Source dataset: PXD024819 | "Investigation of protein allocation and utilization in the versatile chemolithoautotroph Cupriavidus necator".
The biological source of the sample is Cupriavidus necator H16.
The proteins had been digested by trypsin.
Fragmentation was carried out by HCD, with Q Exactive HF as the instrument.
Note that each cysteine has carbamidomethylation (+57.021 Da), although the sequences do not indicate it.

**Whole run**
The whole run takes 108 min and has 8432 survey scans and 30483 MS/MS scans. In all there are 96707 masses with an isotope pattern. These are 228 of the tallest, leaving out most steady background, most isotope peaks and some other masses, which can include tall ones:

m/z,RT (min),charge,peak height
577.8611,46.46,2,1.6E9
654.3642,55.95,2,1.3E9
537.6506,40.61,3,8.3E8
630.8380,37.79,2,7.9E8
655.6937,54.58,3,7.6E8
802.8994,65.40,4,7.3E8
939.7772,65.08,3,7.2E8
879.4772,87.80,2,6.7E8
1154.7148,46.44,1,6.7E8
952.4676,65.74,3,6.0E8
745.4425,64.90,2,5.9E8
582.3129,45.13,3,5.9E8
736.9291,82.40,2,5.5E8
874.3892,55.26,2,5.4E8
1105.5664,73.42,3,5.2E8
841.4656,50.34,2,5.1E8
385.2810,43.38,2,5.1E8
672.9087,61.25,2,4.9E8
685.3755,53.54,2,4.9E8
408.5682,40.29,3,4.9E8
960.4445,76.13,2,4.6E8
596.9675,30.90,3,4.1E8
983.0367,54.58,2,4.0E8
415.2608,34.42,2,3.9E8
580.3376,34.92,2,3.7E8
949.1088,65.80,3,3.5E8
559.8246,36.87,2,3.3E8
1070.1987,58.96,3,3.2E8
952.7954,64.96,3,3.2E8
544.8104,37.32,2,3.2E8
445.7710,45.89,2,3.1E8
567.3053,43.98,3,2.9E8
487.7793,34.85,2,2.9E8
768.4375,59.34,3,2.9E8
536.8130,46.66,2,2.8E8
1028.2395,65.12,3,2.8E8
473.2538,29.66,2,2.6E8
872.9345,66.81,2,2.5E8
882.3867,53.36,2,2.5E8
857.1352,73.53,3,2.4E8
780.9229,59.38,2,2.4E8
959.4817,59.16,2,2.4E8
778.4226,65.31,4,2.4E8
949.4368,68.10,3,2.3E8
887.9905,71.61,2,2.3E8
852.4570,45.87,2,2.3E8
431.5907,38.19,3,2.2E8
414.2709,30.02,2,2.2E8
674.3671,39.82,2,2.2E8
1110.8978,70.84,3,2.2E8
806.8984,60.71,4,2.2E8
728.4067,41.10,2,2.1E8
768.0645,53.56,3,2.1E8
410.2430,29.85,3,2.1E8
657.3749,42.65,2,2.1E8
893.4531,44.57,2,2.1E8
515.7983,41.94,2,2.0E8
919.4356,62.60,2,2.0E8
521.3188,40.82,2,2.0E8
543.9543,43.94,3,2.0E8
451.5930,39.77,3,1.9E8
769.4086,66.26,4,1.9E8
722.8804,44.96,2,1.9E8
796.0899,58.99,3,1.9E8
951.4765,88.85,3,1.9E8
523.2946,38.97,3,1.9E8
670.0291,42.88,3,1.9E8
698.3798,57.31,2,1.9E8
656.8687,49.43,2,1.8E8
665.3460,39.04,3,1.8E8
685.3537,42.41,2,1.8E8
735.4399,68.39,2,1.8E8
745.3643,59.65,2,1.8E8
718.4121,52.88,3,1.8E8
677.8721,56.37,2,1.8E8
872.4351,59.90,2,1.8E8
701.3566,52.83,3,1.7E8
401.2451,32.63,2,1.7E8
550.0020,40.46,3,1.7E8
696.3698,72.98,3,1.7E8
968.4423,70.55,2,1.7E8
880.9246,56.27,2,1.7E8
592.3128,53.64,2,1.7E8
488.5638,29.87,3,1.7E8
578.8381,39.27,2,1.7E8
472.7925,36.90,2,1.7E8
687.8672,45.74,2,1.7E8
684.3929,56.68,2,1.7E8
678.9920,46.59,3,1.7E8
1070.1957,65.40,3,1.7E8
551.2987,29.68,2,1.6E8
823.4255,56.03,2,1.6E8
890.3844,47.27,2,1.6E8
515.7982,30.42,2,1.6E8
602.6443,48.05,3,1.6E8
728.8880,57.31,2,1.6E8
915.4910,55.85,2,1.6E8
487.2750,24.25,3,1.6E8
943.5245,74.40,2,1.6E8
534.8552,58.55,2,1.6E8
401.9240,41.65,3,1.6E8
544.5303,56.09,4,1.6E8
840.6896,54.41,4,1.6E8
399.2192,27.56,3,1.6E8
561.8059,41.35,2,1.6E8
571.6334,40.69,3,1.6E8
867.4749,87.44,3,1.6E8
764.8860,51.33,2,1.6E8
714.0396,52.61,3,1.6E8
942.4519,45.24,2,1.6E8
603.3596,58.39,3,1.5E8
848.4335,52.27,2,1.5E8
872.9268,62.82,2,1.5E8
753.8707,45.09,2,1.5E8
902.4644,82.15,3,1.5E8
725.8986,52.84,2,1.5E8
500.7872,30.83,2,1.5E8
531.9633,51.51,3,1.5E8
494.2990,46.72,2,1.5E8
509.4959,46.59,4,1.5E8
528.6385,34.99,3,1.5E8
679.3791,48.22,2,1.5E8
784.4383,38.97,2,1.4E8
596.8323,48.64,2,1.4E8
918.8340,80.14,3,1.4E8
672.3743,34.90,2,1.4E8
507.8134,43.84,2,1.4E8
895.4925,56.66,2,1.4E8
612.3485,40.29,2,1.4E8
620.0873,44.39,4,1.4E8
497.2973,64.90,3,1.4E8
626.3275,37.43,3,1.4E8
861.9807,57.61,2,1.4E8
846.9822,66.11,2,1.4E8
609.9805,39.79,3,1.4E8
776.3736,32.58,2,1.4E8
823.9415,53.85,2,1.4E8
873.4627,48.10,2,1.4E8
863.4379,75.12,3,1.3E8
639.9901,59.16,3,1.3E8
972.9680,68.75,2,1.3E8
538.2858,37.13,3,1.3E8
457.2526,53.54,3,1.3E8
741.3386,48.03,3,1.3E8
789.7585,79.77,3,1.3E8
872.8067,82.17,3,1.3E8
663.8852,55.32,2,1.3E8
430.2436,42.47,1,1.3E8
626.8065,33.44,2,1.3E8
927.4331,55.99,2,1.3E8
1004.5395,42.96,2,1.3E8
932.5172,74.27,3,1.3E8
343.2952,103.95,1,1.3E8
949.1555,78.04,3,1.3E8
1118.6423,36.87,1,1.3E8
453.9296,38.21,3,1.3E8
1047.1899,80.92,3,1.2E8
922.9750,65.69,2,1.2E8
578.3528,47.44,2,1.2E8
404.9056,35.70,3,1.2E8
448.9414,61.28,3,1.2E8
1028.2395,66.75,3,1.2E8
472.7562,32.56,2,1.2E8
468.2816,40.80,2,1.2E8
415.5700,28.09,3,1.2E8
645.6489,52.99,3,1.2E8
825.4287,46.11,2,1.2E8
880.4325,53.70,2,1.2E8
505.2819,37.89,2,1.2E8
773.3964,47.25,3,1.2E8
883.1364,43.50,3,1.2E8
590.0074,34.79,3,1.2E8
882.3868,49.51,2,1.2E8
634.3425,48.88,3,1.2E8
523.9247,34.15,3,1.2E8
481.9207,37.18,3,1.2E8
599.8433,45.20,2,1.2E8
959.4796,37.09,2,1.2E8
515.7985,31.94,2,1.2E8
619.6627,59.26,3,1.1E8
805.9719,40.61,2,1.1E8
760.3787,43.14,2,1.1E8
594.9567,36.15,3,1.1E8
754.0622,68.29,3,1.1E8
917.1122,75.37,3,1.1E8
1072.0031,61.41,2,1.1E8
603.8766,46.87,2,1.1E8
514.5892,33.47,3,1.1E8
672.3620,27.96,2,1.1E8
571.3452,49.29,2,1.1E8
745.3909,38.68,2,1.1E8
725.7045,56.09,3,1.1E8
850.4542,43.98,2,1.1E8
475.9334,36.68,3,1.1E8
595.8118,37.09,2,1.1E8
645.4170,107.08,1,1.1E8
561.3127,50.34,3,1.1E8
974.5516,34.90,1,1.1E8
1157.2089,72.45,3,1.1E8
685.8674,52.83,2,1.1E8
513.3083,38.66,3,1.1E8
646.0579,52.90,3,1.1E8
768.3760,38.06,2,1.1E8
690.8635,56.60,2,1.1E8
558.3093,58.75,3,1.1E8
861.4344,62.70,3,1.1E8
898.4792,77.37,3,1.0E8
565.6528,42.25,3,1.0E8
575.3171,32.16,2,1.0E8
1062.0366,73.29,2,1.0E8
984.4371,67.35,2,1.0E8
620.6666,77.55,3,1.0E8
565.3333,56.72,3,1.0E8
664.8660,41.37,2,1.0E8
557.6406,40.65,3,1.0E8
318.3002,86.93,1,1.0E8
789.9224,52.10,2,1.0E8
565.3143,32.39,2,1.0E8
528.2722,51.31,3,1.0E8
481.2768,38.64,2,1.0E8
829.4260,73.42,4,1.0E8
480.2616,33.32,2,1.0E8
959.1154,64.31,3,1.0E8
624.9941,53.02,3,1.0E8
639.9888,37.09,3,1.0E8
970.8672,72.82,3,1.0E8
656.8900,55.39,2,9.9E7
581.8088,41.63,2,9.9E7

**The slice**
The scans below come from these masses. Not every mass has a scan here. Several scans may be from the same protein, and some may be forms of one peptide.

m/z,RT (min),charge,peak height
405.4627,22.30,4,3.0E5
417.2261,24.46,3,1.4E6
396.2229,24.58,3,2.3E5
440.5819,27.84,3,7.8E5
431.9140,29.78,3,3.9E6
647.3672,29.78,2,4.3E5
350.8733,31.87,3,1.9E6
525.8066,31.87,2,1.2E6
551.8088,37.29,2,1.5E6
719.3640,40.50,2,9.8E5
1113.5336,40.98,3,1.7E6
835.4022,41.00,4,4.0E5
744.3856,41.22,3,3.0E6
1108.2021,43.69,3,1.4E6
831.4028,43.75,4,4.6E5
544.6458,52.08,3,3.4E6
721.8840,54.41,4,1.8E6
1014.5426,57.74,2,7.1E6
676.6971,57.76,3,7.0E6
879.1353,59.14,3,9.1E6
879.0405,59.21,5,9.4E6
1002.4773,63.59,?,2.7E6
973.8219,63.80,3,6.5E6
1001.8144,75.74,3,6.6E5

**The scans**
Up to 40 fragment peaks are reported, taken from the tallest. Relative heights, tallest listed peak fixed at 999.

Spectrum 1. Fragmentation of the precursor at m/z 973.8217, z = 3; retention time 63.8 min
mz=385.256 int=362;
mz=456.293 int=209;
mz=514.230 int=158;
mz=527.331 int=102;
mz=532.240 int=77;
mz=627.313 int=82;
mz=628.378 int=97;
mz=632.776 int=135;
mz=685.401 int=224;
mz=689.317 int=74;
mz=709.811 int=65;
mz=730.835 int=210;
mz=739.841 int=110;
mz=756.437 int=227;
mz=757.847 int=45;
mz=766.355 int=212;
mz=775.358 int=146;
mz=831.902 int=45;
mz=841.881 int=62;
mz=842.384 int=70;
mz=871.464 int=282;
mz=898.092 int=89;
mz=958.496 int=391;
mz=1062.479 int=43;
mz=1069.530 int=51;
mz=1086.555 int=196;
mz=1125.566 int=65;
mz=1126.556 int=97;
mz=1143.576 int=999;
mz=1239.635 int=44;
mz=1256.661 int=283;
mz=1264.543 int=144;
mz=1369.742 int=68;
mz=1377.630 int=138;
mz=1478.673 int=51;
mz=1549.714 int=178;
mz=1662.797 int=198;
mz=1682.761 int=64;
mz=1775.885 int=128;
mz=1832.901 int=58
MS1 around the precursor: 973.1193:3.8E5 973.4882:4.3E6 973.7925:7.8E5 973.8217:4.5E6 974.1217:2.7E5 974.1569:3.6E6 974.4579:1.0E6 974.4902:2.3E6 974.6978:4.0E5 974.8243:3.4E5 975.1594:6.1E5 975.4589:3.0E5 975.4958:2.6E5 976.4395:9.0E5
Peaks accounted for:
- y3, 385.26
- y4, 456.29
- y5, 527.33
- y6, 628.38
- y7, 685.40
- y8, 756.44
- y9, 871.46
- y10, 958.50
- y11, 1086.56
- y12, 1143.58
- y13, 1256.66
- y14, 1369.74
- b11, 1264.54
- b11^2+, 632.78
- b12, 1377.63
- b12^2+, 689.32
- b13, 1478.67
- b13^2+, 739.84
- b14, 1549.71
- b14^2+, 775.36
- b15, 1662.80
- b15^2+, 831.90
- b16, 1775.89
- b17, 1832.90
- y11-NH3, 1069.53
- y12-H2O, 1125.57
- y12-NH3, 1126.56
- y13-NH3, 1239.64
- b5-H2O, 532.24
- b13-H2O^2+, 730.84
- b14-H2O^2+, 766.36
Suggested sequence: SDLSFDEARNEITALLGQSDAGTAAPLR at M+1 [high, 99%]

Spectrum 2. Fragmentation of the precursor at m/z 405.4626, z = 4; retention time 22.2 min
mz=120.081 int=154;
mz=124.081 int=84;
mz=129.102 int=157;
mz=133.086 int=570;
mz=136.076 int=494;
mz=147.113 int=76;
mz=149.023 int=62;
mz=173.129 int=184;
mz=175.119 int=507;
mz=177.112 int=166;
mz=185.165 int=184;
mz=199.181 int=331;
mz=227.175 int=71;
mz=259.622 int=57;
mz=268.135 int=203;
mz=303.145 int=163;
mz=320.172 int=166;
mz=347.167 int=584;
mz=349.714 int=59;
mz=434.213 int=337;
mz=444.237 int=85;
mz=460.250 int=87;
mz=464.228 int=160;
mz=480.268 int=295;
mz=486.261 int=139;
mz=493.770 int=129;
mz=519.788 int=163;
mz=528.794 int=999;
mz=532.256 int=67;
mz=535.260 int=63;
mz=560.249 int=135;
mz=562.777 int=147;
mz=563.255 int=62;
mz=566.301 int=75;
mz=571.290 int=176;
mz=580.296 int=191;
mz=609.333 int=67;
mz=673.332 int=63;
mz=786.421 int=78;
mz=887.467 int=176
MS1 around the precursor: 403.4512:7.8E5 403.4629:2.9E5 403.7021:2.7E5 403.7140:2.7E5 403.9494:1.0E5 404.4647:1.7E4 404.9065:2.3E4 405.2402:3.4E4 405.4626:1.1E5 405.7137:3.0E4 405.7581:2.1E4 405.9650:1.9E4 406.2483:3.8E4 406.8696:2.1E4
Peaks accounted for:
- y1, 175.12
- y3, 347.17
- y4, 460.25
- y8^2+, 480.27
- y9^2+, 528.79
- b2, 320.17
- b3, 434.21
- b4, 563.26
- b9^2+, 580.30
- y5-H2O, 571.29
- y9-H2O^2+, 519.79
- b2-NH3, 303.15
- a4, 535.26
- imm(Y), 136.08
Suggested sequence: YRNEPTRLEIGDR [high, 99%]

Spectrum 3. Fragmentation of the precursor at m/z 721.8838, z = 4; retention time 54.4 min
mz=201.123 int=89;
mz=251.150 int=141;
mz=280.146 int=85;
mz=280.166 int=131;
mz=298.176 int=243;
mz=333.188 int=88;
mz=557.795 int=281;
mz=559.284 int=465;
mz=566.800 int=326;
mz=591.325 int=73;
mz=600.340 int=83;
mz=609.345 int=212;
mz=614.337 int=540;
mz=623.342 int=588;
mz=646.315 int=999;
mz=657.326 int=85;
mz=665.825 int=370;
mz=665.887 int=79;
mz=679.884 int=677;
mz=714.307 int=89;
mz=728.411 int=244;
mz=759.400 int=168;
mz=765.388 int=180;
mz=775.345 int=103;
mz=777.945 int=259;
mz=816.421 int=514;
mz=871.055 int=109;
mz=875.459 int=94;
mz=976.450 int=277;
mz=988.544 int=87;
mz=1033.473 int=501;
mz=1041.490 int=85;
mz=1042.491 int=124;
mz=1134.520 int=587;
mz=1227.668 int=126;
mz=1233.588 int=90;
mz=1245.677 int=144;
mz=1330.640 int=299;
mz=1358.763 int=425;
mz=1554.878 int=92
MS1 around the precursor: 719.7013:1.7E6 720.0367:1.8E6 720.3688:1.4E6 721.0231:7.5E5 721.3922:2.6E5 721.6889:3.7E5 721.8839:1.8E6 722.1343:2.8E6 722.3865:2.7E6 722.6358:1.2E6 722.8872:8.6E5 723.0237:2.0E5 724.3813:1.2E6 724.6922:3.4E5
Peaks accounted for:
- y3, 333.19
- y5, 559.28
- y5^2+, 280.15
- y6, 646.32
- y7, 759.40
- y8, 816.42
- y9, 976.45
- y10, 1033.47
- y11, 1134.52
- y12, 1233.59
- y13, 1330.64
- y13^2+, 665.83
- b2, 251.15
- b7, 875.46
- b8, 988.54
- b10^2+, 566.80
- b11, 1245.68
- b11^2+, 623.34
- b12, 1358.76
- b12^2+, 679.88
- b13^2+, 728.41
- b14, 1554.88
- b14^2+, 777.95
- b10-H2O^2+, 557.80
- b11-H2O, 1227.67
- b11-H2O^2+, 614.34
- internal SL, 201.12
- internal PVT-H2O, 280.17
- internal PVT, 298.18
Suggested sequence: LHTCLHLLGSLIPVPVTGCGISPESAR [high, 99%]

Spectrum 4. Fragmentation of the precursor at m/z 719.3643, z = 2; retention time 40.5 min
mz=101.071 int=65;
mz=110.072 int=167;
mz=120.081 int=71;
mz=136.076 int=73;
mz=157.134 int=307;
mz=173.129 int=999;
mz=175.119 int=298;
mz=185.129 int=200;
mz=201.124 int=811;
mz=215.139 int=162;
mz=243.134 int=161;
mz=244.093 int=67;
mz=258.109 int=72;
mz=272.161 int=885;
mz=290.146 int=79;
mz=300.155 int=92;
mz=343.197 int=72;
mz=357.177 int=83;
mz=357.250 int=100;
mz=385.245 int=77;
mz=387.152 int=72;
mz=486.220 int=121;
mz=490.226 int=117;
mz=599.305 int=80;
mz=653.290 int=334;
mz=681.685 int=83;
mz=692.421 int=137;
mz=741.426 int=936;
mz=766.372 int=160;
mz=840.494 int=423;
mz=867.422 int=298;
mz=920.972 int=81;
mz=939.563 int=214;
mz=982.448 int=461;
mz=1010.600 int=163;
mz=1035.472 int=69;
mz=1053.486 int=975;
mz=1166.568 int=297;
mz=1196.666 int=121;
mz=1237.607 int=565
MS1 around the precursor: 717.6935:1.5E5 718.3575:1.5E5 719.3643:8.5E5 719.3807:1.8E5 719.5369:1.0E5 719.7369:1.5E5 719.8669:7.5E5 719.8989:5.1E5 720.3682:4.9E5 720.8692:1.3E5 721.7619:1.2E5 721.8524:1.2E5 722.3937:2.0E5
Peaks accounted for:
- y1, 175.12
- y2, 290.15
- y4, 490.23
- y5, 653.29
- y6, 766.37
- y7, 867.42
- y8, 982.45
- y9, 1053.49
- y10, 1166.57
- y11, 1237.61
- b2, 201.12
- b3, 272.16
- b4, 385.25
- y9-H2O, 1035.47
- a2, 173.13
- a4, 357.25
- internal AI-CO, 157.13
- internal AI, 185.13
- internal TI, 215.14
- imm(Y), 136.08
Suggested sequence: TVAIADTIYAEDR [high, 99%]
Likely interfering peptide: IEGEAVVPTPASLR (2+, m/z 719.90): b2 243.13, b3 300.16, b6 599.31, y7 741.43, y8 840.49, y9 939.56, y10 1010.60, y12 1196.67

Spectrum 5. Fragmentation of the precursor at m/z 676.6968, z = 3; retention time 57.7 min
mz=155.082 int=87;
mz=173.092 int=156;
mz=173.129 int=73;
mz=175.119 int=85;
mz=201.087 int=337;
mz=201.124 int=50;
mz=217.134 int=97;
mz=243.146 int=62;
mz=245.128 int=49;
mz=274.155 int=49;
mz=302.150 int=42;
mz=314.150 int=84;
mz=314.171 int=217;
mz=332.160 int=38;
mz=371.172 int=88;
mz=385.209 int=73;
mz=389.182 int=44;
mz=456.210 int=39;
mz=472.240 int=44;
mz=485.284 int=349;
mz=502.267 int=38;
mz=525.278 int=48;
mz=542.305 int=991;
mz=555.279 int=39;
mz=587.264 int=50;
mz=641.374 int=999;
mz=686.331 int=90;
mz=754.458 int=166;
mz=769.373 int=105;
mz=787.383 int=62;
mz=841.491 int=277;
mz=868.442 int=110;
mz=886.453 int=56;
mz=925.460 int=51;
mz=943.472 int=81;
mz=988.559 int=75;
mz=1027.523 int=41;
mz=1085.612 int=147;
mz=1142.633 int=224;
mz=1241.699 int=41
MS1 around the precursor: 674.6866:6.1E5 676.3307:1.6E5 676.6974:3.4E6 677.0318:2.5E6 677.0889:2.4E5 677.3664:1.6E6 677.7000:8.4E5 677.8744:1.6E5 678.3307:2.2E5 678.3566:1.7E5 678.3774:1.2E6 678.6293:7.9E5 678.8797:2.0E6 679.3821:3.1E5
Peaks accounted for:
- y1, 175.12
- y4, 485.28
- y4^2+, 243.15
- y5, 542.31
- y6, 641.37
- y7, 754.46
- y8, 841.49
- y9, 988.56
- y10, 1085.61
- y11, 1142.63
- y12, 1241.70
- b2, 201.09
- b3, 314.17
- b4, 385.21
- b5, 472.24
- b6, 587.26
- b7, 686.33
- b8, 787.38
- b9, 886.45
- b10, 943.47
- y5-NH3, 525.28
- b8-H2O, 769.37
- b9-H2O, 868.44
- b10-H2O, 925.46
- a2, 173.09
- internal GP, 155.08
- internal VT-CO, 173.13
- internal VT, 201.12
- internal PF-CO, 217.13
- internal PF, 245.13
- internal GPF, 302.15
- internal PFS-H2O, 314.15
- internal PFS, 332.16
- internal GPFS, 389.18
Suggested sequence: AELASDVTVGPFSIVGPNVR [high, 99%]

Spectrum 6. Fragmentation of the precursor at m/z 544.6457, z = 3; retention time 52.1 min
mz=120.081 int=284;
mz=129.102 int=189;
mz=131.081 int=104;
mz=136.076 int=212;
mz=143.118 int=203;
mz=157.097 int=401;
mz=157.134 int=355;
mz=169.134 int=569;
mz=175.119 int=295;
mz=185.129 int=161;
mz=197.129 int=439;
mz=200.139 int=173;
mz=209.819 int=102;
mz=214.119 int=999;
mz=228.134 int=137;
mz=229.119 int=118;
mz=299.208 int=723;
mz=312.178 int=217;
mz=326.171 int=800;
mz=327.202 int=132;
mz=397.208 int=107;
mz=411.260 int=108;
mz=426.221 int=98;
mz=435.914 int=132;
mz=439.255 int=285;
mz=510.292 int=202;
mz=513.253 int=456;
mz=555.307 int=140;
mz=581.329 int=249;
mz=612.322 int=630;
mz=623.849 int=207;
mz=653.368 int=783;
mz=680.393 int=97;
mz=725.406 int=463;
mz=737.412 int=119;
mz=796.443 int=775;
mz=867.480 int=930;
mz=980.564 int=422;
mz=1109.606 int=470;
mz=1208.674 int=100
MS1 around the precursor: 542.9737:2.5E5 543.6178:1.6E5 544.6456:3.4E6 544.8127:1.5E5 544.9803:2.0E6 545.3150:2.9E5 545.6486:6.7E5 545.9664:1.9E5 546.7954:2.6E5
Peaks accounted for:
- y1, 175.12
- y2, 312.18
- y3, 426.22
- y4, 513.25
- y5, 612.32
- y6, 725.41
- y7, 796.44
- y8, 867.48
- y9, 980.56
- y10, 1109.61
- y10^2+, 555.31
- y11, 1208.67
- y12^2+, 653.37
- b2, 157.10
- b3, 214.12
- b4, 327.20
- a2, 129.10
- a4, 299.21
- internal IA-CO, 157.13
- internal PV-CO, 169.13
- internal IA, 185.13
- internal PV, 197.13
- internal GGL, 228.13
- internal VE, 229.12
- internal PVE, 326.17
- internal LPVE, 439.26
- internal PVEIA, 510.29
- internal PVEIAA, 581.33
Suggested sequence: VGGLPVEIAAIVSNHR [high, 99%]

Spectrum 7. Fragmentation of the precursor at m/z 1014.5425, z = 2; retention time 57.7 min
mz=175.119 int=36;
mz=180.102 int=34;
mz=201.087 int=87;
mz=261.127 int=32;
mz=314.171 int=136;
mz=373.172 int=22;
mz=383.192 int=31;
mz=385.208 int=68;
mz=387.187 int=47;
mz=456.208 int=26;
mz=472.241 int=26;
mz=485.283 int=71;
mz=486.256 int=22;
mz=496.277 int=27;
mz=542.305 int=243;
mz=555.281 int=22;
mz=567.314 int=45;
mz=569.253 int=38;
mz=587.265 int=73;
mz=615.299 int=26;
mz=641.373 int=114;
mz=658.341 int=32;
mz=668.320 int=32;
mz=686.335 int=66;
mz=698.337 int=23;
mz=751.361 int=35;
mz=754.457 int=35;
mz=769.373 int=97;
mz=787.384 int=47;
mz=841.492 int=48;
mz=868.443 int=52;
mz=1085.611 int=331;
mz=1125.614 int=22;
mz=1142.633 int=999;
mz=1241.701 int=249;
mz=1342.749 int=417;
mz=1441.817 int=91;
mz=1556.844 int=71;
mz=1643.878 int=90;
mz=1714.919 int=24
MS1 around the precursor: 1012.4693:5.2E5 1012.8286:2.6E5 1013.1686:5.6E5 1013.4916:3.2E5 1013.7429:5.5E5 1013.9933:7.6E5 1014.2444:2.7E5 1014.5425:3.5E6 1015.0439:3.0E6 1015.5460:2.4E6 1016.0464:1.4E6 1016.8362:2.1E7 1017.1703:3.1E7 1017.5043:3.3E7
The same neutral mass as scan 5, at another charge and at about the same time. The peaks in common include scan 5's y4, y5, y6, y7, y8, y10, y11 and y12.
Peaks accounted for:
- y1, 175.12
- y4, 485.28
- y5, 542.31
- y6, 641.37
- y7, 754.46
- y8, 841.49
- y10, 1085.61
- y11, 1142.63
- y12, 1241.70
- y13, 1342.75
- y14, 1441.82
- y15, 1556.84
- y16, 1643.88
- y17, 1714.92
- b2, 201.09
- b3, 314.17
- b4, 385.21
- b5, 472.24
- b6, 587.27
- b7, 686.34
- b8, 787.38
- y11-NH3, 1125.61
- b6-H2O, 569.25
- b7-H2O, 668.32
- b8-H2O, 769.37
- b9-H2O, 868.44
- a7, 658.34
- internal ASDV, 373.17
- internal LASD, 387.19
Suggested sequence: AELASDVTVGPFSIVGPNVR [high, 99%]

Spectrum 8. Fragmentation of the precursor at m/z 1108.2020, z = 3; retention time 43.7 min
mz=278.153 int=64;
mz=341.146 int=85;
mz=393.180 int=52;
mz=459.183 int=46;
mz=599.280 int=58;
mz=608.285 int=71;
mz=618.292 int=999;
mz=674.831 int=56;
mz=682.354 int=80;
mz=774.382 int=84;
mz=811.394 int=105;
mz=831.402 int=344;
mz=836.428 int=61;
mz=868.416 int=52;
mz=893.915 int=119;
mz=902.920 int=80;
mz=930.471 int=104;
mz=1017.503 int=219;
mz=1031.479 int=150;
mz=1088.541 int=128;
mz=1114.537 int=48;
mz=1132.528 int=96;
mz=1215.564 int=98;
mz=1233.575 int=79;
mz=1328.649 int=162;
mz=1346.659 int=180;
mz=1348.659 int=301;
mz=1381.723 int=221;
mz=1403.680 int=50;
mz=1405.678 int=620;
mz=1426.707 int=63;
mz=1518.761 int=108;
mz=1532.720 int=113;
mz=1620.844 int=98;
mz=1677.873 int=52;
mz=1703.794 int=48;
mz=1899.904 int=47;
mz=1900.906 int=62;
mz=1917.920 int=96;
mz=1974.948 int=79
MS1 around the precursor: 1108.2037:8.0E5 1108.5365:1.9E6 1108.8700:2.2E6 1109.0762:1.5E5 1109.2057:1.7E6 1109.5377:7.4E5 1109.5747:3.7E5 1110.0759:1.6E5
Peaks accounted for:
- y2, 278.15
- y3, 393.18
- y5, 618.29
- y7, 774.38
- y8, 831.40
- y9, 930.47
- y10, 1017.50
- y11, 1088.54
- y13, 1348.66
- y13^2+, 674.83
- y14, 1405.68
- y15, 1518.76
- b7, 682.35
- b8, 811.39
- b9, 868.42
- b10, 1031.48
- b11, 1132.53
- b12, 1233.58
- b13, 1346.66
- b14, 1403.68
- b15, 1532.72
- b17, 1703.79
- b18^2+, 902.92
- b19, 1917.92
- b20, 1974.95
- b12-H2O, 1215.56
- b12-H2O^2+, 608.29
- b13-H2O, 1328.65
- b18-H2O^2+, 893.92
- b19-H2O, 1899.90
- b19-NH3, 1900.91
- internal PQD, 341.15
Suggested sequence: VGSHTTVEGYTTIGEGNTIGPYASVGGVPQDMK [high, 99%]

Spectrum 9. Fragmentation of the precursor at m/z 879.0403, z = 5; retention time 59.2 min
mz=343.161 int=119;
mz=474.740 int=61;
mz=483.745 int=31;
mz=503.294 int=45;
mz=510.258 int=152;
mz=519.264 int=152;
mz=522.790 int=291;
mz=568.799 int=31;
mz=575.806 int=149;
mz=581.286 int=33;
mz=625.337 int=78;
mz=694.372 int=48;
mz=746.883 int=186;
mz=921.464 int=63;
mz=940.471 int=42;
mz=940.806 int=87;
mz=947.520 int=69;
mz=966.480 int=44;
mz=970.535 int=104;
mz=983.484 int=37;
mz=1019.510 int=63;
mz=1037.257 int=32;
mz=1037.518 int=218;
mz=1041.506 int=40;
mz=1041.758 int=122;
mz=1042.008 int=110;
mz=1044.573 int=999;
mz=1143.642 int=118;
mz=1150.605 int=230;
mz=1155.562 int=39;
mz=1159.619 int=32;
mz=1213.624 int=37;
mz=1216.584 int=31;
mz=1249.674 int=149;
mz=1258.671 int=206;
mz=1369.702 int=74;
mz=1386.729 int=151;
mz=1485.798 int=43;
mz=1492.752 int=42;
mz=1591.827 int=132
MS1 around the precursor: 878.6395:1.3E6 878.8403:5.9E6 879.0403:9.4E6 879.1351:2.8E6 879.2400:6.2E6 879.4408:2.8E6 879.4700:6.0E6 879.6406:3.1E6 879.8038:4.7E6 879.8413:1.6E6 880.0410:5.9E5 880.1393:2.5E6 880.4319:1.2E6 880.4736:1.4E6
Peaks accounted for:
- y5, 503.29
- y9, 970.54
- y20^2+, 1155.56
- y24^3+, 921.46
- y25^3+, 940.47
- y26^3+, 983.48
- b12, 1213.62
- y25^3+ M+1, 940.81
Suggested sequence: LIGATAHYVTADLDEGPIIEQEIERVDHSMDPEQLTAVGR at M+2 [low, 60%]; other [low, 40%]

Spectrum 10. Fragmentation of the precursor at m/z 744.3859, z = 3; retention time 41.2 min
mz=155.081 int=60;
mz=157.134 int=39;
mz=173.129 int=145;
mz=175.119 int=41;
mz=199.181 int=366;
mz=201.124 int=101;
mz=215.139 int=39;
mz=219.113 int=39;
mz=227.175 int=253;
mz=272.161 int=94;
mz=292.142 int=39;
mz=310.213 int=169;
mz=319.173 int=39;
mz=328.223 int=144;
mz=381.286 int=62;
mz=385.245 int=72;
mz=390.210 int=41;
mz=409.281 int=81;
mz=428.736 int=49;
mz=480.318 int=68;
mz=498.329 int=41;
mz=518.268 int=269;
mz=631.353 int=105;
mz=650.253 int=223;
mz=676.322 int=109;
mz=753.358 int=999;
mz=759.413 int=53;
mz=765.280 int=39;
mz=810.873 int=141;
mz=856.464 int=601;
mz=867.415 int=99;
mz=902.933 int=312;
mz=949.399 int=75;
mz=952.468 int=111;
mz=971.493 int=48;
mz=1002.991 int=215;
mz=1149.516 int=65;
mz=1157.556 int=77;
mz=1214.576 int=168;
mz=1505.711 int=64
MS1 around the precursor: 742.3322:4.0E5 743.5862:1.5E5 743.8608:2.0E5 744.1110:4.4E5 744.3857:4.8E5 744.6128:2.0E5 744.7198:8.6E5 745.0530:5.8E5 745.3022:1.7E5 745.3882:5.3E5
Peaks accounted for:
- y1, 175.12
- y3, 319.17
- y4, 390.21
- y6, 518.27
- y7, 631.35
- y9, 759.41
- y10, 856.46
- y10^2+, 428.74
- y11, 971.49
- y13, 1157.56
- y14, 1214.58
- y15^2+, 676.32
- y17, 1505.71
- y17^2+, 753.36
- y18^2+, 810.87
- y19^2+, 867.42
- y20^2+, 902.93
- y21^2+, 952.47
- y22^2+, 1002.99
- b2, 227.18
- b3, 328.22
- b5, 498.33
- b3-H2O, 310.21
- b4-H2O, 409.28
- b5-H2O, 480.32
- a2, 199.18
- internal PG, 155.08
- internal TV-CO, 173.13
- internal TV, 201.12
- internal LT, 215.14
- internal TVA, 272.16
- internal PGH, 292.14
- internal LTVA, 385.25
Suggested sequence: LLTVAIDPGHGGEDPGAIGAAGSR [high, 99%]

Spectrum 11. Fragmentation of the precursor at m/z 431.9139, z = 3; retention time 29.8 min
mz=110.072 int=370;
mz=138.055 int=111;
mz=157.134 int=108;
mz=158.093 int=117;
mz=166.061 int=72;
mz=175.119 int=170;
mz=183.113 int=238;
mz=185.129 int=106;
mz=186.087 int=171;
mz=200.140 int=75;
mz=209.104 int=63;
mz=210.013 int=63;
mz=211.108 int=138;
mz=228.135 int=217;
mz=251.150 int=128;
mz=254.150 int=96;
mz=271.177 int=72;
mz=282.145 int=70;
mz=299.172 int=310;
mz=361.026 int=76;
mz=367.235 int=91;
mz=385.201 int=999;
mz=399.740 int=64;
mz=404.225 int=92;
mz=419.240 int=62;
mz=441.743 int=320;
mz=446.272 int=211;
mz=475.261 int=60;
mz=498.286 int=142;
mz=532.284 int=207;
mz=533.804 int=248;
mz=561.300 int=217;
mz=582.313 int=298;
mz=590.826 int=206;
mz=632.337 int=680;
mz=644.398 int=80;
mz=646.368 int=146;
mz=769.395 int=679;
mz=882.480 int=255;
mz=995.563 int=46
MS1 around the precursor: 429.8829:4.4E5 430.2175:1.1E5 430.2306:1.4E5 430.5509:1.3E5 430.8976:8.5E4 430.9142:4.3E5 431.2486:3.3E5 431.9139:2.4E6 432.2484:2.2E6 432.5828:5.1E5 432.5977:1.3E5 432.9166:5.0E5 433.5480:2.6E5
Peaks accounted for:
- y1, 175.12
- y4, 446.27
- y5, 561.30
- y6, 632.34
- y7, 769.40
- y7^2+, 385.20
- y8, 882.48
- y8^2+, 441.74
- y9, 995.56
- y9^2+, 498.29
- y10^2+, 533.80
- y11^2+, 590.83
- b2, 228.14
- b3, 299.17
- b9^2+, 475.26
- y1-NH3, 158.09
- y11-NH3^2+, 582.31
- b2-NH3, 211.11
- b3-NH3, 282.15
- a2, 200.14
- a3, 271.18
- internal AL-CO, 157.13
- internal AL, 185.13
- internal NA, 186.09
- internal HA, 209.10
- internal IH, 251.15
- imm(H), 110.07
Suggested sequence: LNALIHADTAVR [high, 99%]
Likely interfering peptide: RVYINIGAGTAR (3+, m/z 430.91): y4 404.23, b3 419.24, y6 532.28, b5 646.37

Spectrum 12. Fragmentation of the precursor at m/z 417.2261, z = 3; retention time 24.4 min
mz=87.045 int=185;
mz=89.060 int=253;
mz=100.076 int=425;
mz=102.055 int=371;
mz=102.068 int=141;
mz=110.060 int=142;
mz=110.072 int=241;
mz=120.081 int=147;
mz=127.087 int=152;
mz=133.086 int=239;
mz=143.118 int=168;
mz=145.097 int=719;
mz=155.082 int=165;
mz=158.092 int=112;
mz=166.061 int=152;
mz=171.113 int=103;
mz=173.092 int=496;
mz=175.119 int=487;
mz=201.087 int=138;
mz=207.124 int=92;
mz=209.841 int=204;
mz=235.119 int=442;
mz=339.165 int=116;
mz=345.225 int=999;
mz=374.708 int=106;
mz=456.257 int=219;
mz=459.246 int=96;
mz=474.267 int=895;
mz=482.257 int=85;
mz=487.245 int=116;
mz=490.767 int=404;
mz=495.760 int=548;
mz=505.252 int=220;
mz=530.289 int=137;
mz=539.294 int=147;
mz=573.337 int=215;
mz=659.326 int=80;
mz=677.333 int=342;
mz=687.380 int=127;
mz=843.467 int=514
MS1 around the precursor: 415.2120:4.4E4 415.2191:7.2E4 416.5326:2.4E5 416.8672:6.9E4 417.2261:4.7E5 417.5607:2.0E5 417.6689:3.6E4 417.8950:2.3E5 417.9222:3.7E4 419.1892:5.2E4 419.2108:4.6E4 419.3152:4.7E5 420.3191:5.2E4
Peaks accounted for:
- y1, 175.12
- y3, 345.23
- y4, 474.27
- y5, 573.34
- y6, 687.38
- y8, 843.47
- y9^2+, 490.77
- y10^2+, 539.29
- b2, 173.09
- b7, 677.33
- y1-NH3, 158.09
- y4-H2O, 456.26
- y9-NH3^2+, 482.26
- y10-H2O^2+, 530.29
- b2-H2O, 155.08
- b7-H2O, 659.33
- a2, 145.10
- internal GL-CO, 143.12
- internal GL, 171.11
- internal PH-CO, 207.12
- internal PH, 235.12
- internal PHGVN, 505.25
- imm(E), 102.06
- imm(H), 110.07
Suggested sequence: ATPHGVNVEGLR [high, 99%]

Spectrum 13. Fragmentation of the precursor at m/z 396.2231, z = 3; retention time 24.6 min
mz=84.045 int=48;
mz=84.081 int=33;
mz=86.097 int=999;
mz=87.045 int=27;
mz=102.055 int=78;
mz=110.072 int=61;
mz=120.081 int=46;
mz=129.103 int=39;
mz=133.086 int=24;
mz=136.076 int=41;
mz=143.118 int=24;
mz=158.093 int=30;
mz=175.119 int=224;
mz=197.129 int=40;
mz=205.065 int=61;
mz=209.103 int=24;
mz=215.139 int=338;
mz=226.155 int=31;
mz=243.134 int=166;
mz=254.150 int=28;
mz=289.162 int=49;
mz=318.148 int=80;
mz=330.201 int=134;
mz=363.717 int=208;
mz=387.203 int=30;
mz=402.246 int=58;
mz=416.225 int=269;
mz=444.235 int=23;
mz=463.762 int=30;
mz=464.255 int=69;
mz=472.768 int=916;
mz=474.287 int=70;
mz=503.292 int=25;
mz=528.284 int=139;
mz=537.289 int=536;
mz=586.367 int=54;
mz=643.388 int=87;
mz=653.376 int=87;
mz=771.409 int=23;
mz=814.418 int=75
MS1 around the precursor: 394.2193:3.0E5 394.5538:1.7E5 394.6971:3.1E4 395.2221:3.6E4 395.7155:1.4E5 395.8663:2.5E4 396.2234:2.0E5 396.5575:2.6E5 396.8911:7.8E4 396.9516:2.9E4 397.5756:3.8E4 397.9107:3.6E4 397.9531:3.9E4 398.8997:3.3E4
Peaks accounted for:
- y1, 175.12
- y4, 503.29
- y5^2+, 330.20
- y7^2+, 416.23
- y8^2+, 472.77
- y9^2+, 537.29
- b2, 243.13
- y1-NH3, 158.09
- y7-NH3, 814.42
- y8-H2O^2+, 463.76
- y8-NH3^2+, 464.26
- y9-H2O^2+, 528.28
- a2, 215.14
- imm(E-H2O), 84.05
- imm(L/I), 86.10
- imm(E), 102.06
Suggested sequence: LEIGDRNTIR [high, 99%]

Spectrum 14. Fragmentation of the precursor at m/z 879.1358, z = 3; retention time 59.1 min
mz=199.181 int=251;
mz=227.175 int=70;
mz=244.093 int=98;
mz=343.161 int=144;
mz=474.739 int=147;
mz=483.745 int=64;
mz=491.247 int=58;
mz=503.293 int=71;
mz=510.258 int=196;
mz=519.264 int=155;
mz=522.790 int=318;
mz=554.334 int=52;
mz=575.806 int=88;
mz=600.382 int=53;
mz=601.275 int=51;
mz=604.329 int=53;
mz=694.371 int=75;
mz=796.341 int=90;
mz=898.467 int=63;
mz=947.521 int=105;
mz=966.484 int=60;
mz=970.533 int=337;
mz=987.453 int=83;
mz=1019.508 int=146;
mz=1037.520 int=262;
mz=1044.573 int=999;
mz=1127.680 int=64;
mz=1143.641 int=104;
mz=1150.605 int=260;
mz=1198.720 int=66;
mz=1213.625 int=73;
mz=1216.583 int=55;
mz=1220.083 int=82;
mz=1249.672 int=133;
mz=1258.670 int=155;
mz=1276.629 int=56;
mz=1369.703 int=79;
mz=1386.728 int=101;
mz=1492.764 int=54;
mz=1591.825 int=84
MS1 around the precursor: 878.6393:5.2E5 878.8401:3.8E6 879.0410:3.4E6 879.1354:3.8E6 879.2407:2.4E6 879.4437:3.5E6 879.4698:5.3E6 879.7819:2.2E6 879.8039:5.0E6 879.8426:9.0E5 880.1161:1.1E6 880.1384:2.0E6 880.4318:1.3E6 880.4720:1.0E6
Peaks accounted for:
- y5, 491.25
- y6, 604.33
- y9, 947.52
- y10, 1044.57
- y10^2+, 522.79
- y11, 1143.64
- y12, 1258.67
- y13, 1386.73
- b7, 694.37
- b11, 966.48
- b11^2+, 483.75
- b12, 1037.52
- b12^2+, 519.26
- b13, 1150.61
- b13^2+, 575.81
- b14, 1249.67
- b16, 1492.76
- b17, 1591.83
- y13-NH3, 1369.70
- b11-H2O^2+, 474.74
- b12-H2O, 1019.51
- b12-H2O^2+, 510.26
- internal QD, 244.09
- internal VQD, 343.16
- internal PPFVI, 554.33
Suggested sequence: IGAHAMLGGASALVQDVPPFVIAASDK [fairly high, 90%]
Likely interfering peptide: ACDVHNVPCATNVATAELLIAGLAR (3+, m/z 879.45): y6 600.38, b7 796.34, y11 1127.68, y12 1198.72

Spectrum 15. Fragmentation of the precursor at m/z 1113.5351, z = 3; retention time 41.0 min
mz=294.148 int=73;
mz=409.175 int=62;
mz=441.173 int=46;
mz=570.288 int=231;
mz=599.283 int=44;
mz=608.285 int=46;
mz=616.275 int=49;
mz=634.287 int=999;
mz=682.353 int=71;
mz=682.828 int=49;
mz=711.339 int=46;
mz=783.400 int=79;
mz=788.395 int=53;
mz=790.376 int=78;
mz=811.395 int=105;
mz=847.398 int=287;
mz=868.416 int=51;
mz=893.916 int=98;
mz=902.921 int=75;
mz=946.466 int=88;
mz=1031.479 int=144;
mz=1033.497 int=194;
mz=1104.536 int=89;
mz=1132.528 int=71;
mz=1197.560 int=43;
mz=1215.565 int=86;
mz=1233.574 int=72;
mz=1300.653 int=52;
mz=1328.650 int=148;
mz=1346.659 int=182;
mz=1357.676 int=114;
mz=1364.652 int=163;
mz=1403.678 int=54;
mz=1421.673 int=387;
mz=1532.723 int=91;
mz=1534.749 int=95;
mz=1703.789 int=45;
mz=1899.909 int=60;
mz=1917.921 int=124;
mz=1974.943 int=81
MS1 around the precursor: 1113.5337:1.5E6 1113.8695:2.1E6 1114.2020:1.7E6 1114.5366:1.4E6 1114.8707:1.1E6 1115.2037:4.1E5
Compared with scan 8, this peptide measures about 16.00 Da heavier. The peaks in common include scan 8's b12, b13, b14, b15, b17, b18^2+, b19 and b20. Moved by the same mass: that scan's y2 to 294.15, y3 to 409.18, y5 to 634.29, y7 to 790.38, y8 to 847.40.
Peaks accounted for:
- y2, 294.15
- y3, 409.18
- y5, 634.29
- y7, 790.38
- y8, 847.40
- y9, 946.47
- y10, 1033.50
- y11, 1104.54
- y13, 1364.65
- y13^2+, 682.83
- y14, 1421.67
- y14^2+, 711.34
- y15, 1534.75
- b7, 682.35
- b8, 811.40
- b9, 868.42
- b10, 1031.48
- b11, 1132.53
- b12, 1233.57
- b13, 1346.66
- b14, 1403.68
- b15, 1532.72
- b17, 1703.79
- b18^2+, 902.92
- b19, 1917.92
- b20, 1974.94
- y5-CH4SO, 570.29
- y5-H2O, 616.28
- y13-CH4SO, 1300.65
- y14-CH4SO, 1357.68
- b12-H2O, 1215.57
- b12-H2O^2+, 608.29
- b13-H2O, 1328.65
- b18-H2O^2+, 893.92
- b19-H2O, 1899.91
- a8, 783.40
Suggested sequence: VGSHTTVEGYTTIGEGNTIGPYASVGGVPQDM[Oxidation]K [high, 99%]

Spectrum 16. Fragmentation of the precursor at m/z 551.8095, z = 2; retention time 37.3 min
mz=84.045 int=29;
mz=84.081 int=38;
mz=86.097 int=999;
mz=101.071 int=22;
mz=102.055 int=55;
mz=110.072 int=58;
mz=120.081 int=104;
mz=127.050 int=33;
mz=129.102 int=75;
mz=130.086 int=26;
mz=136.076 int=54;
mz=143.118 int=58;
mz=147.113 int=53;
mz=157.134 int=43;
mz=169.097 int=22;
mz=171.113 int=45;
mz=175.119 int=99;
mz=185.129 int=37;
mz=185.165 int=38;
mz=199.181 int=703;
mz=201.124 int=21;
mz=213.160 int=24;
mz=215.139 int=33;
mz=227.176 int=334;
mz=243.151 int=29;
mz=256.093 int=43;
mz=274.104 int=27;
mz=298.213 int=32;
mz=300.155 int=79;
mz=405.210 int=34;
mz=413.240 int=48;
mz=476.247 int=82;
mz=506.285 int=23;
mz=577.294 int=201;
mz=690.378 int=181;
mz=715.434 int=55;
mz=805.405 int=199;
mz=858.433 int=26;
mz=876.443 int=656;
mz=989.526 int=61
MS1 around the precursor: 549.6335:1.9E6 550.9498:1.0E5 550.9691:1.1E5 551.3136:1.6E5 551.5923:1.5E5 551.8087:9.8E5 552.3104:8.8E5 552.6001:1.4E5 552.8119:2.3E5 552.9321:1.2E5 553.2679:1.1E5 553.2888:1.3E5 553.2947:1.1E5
Peaks accounted for:
- y1, 175.12
- y3, 405.21
- y4, 476.25
- y5, 577.29
- y6, 690.38
- y7, 805.41
- y8, 876.44
- y9, 989.53
- b2, 227.18
- b3, 298.21
- b4, 413.24
- y8-H2O, 858.43
- a2, 199.18
- internal LA-CO, 157.13
- internal LA, 185.13
- internal LT, 215.14
- internal LAD, 300.16
- imm(E-H2O), 84.05
- imm(L/I), 86.10
- imm(E), 102.06
Suggested sequence: LLADLTATER [high, 99%]

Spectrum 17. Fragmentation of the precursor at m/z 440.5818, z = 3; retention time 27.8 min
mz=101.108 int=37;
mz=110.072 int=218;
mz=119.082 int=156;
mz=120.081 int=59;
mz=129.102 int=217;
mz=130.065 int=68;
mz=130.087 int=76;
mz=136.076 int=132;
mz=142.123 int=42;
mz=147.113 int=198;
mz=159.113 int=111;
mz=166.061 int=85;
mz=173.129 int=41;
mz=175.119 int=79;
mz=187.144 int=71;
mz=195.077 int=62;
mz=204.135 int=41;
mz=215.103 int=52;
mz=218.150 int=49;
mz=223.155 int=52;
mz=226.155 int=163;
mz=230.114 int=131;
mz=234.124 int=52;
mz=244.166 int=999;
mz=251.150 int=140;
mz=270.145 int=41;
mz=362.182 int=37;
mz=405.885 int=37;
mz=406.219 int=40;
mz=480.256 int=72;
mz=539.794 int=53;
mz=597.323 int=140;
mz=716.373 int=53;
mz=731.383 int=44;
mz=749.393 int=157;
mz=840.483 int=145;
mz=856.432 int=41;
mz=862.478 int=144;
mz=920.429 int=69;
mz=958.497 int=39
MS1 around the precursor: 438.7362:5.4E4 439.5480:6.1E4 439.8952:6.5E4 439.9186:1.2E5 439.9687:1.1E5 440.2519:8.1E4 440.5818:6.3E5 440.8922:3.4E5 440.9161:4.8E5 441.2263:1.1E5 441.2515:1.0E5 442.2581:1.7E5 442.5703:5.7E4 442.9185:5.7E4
Peaks accounted for:
- y1, 147.11
- y2, 244.17
- y8, 840.48
- b2, 230.11
- b4, 480.26
- b7, 749.39
- b8, 862.48
- y1-H2O, 129.10
- y1-NH3, 130.09
- y2-H2O, 226.16
- b7-H2O, 731.38
- internal VD, 215.10
- internal IH-CO, 223.16
- internal IH, 251.15
- internal PTA, 270.15
- internal PTALVD, 597.32
- imm(K), 101.11
- imm(H), 110.07
Suggested sequence: TQIHPTALVDPK [high, 99%]

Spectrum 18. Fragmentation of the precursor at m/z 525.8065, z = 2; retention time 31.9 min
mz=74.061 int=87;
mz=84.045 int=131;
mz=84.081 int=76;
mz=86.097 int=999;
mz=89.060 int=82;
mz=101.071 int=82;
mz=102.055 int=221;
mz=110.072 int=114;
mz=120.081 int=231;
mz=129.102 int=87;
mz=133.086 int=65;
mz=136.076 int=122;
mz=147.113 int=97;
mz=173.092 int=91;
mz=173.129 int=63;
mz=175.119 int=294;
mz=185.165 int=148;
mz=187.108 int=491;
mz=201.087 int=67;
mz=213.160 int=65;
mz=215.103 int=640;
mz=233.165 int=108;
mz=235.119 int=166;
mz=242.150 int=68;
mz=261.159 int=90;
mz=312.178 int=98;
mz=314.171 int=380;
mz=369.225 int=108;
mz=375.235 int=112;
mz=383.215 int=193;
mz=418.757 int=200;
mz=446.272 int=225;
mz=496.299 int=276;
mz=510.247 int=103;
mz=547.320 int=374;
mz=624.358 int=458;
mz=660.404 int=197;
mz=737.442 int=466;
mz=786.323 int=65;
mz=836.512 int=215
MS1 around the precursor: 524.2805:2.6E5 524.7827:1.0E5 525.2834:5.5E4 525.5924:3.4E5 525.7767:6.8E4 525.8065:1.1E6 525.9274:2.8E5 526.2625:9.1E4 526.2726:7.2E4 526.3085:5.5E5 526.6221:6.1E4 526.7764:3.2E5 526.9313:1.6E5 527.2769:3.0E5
Peaks accounted for:
- y1, 175.12
- y2, 312.18
- y3, 383.22
- y4, 496.30
- y5, 624.36
- y6, 737.44
- y6^2+, 369.23
- y7, 836.51
- y7^2+, 418.76
- b2, 215.10
- b3, 314.17
- a2, 187.11
- internal VL-CO, 185.17
- internal VL, 213.16
- internal LQ, 242.15
- imm(Q-NH3), 84.05
- imm(L/I), 86.10
- imm(Q), 101.07
- imm(H), 110.07
Suggested sequence: DVVLQIAHR [high, 99%]

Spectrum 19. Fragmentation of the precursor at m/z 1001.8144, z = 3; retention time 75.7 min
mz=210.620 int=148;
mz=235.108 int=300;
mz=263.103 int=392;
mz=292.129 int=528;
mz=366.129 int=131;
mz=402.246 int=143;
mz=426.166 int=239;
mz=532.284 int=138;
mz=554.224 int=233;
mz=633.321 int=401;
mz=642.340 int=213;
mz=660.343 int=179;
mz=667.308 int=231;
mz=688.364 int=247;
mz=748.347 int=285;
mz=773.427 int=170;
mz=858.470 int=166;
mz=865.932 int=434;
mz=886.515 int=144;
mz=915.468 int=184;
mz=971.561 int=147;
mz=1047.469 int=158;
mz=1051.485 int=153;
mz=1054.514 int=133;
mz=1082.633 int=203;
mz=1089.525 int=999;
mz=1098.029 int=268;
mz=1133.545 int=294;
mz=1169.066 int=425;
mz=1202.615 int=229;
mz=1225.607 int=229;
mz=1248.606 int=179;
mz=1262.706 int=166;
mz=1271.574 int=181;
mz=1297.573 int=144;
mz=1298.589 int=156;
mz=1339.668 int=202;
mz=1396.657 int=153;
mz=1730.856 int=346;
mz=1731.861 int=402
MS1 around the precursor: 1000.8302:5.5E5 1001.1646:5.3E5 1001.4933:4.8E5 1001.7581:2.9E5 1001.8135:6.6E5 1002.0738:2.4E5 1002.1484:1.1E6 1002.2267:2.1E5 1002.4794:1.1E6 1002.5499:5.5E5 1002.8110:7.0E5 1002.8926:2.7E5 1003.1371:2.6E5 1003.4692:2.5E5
Peaks accounted for:
- y6, 633.32
- y7, 748.35
- y10, 1089.53
- y11, 1202.62
- y12, 1339.67
- y15, 1730.86
- y15^2+, 865.93
- y16^2+, 915.47
- y18^2+, 1054.51
- y19^2+, 1098.03
- y20^2+, 1133.55
- y21^2+, 1169.07
- y22^2+, 1225.61
- b2, 263.10
- b3, 426.17
- b4, 554.22
- b5, 667.31
- a2, 235.11
- internal YQ, 292.13
- internal SYD, 366.13
- internal PFFHL, 642.34
- y15 M+1, 1731.86
Suggested sequence: DFYQLAASYDVPFFHLPLMN[Deamidated]ASAEQK [high, 98%]

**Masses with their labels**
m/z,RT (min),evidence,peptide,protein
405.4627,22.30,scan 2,YRNEPTRLEIGDR,lpxA
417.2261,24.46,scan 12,ATPHGVNVEGLR,lpxA
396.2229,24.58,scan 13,LEIGDRNTIR,lpxA
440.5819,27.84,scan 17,TQIHPTALVDPK,lpxA
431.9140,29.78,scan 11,LNALIHADTAVR,Alanyl-tRNA editing protein (Q0K8D4)
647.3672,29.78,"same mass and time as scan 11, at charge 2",LNALIHADTAVR,Alanyl-tRNA editing protein (Q0K8D4)
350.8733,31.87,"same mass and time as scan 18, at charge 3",DVVLQIAHR,amiC
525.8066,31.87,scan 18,DVVLQIAHR,amiC
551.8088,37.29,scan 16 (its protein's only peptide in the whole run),LLADLTATER,MarR family transcriptional regulator (A0AAE5ZAD0) (rests on one peptide)
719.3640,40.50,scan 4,TVAIADTIYAEDR,Alanyl-tRNA editing protein (Q0K8D4)
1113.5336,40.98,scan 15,VGSHTTVEGYTTIGEGNTIGPYASVGGVPQDM[Oxidation]K,lpxA
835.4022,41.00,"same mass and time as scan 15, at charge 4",VGSHTTVEGYTTIGEGNTIGPYASVGGVPQDM[Oxidation]K,lpxA
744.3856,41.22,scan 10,LLTVAIDPGHGGEDPGAIGAAGSR,amiC
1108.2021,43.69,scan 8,VGSHTTVEGYTTIGEGNTIGPYASVGGVPQDMK,lpxA
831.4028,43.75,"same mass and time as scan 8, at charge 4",VGSHTTVEGYTTIGEGNTIGPYASVGGVPQDMK,lpxA
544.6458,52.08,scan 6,VGGLPVEIAAIVSNHR,purU
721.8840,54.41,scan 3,LHTCLHLLGSLIPVPVTGCGISPESAR,Alanyl-tRNA editing protein (Q0K8D4)
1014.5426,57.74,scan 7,AELASDVTVGPFSIVGPNVR,lpxA
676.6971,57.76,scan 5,AELASDVTVGPFSIVGPNVR,lpxA
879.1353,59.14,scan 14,IGAHAMLGGASALVQDVPPFVIAASDK,lpxA
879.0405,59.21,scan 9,LIGATAHYVTADLDEGPIIEQEIERVDHSMDPEQLTAVGR at M+2 (uncertain),"purU, if the peptide is right"
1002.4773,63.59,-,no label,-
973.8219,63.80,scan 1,SDLSFDEARNEITALLGQSDAGTAAPLR at M+1,lpxA
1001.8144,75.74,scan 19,DFYQLAASYDVPFFHLPLMN[Deamidated]ASAEQK,purU

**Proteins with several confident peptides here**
- Scans 1, 2, 5, 7, 8, 12, 13, 14, 15 and 17: 8 peptides of Acyl-[acyl-carrier-protein]--UDP-N-acetylglucosamine O-acyltransferase (lpxA, Q0KA28). These scans cover residues 2-33, 40-89, 161-187, 192-203 and 225-252 of its 267 residues.
- Scans 3, 4 and 11: 3 peptides of Alanyl-tRNA editing protein (H16_A2657, Q0K8D4). These scans cover residues 57-69, 104-130 and 149-160 of its 237 residues.
- Scans 6 and 19: 2 peptides of Formyltetrahydrofolate deformylase (purU, Q0K8S8). These scans cover residues 111-152 of its 288 residues. Scan 9 may belong here too.
- Scans 10 and 18: 2 peptides of N-acetylmuramoyl-L-alanine amidase AmiC (amiC, Q0KE26). These scans cover residues 267-290 and 293-301 of its 500 residues.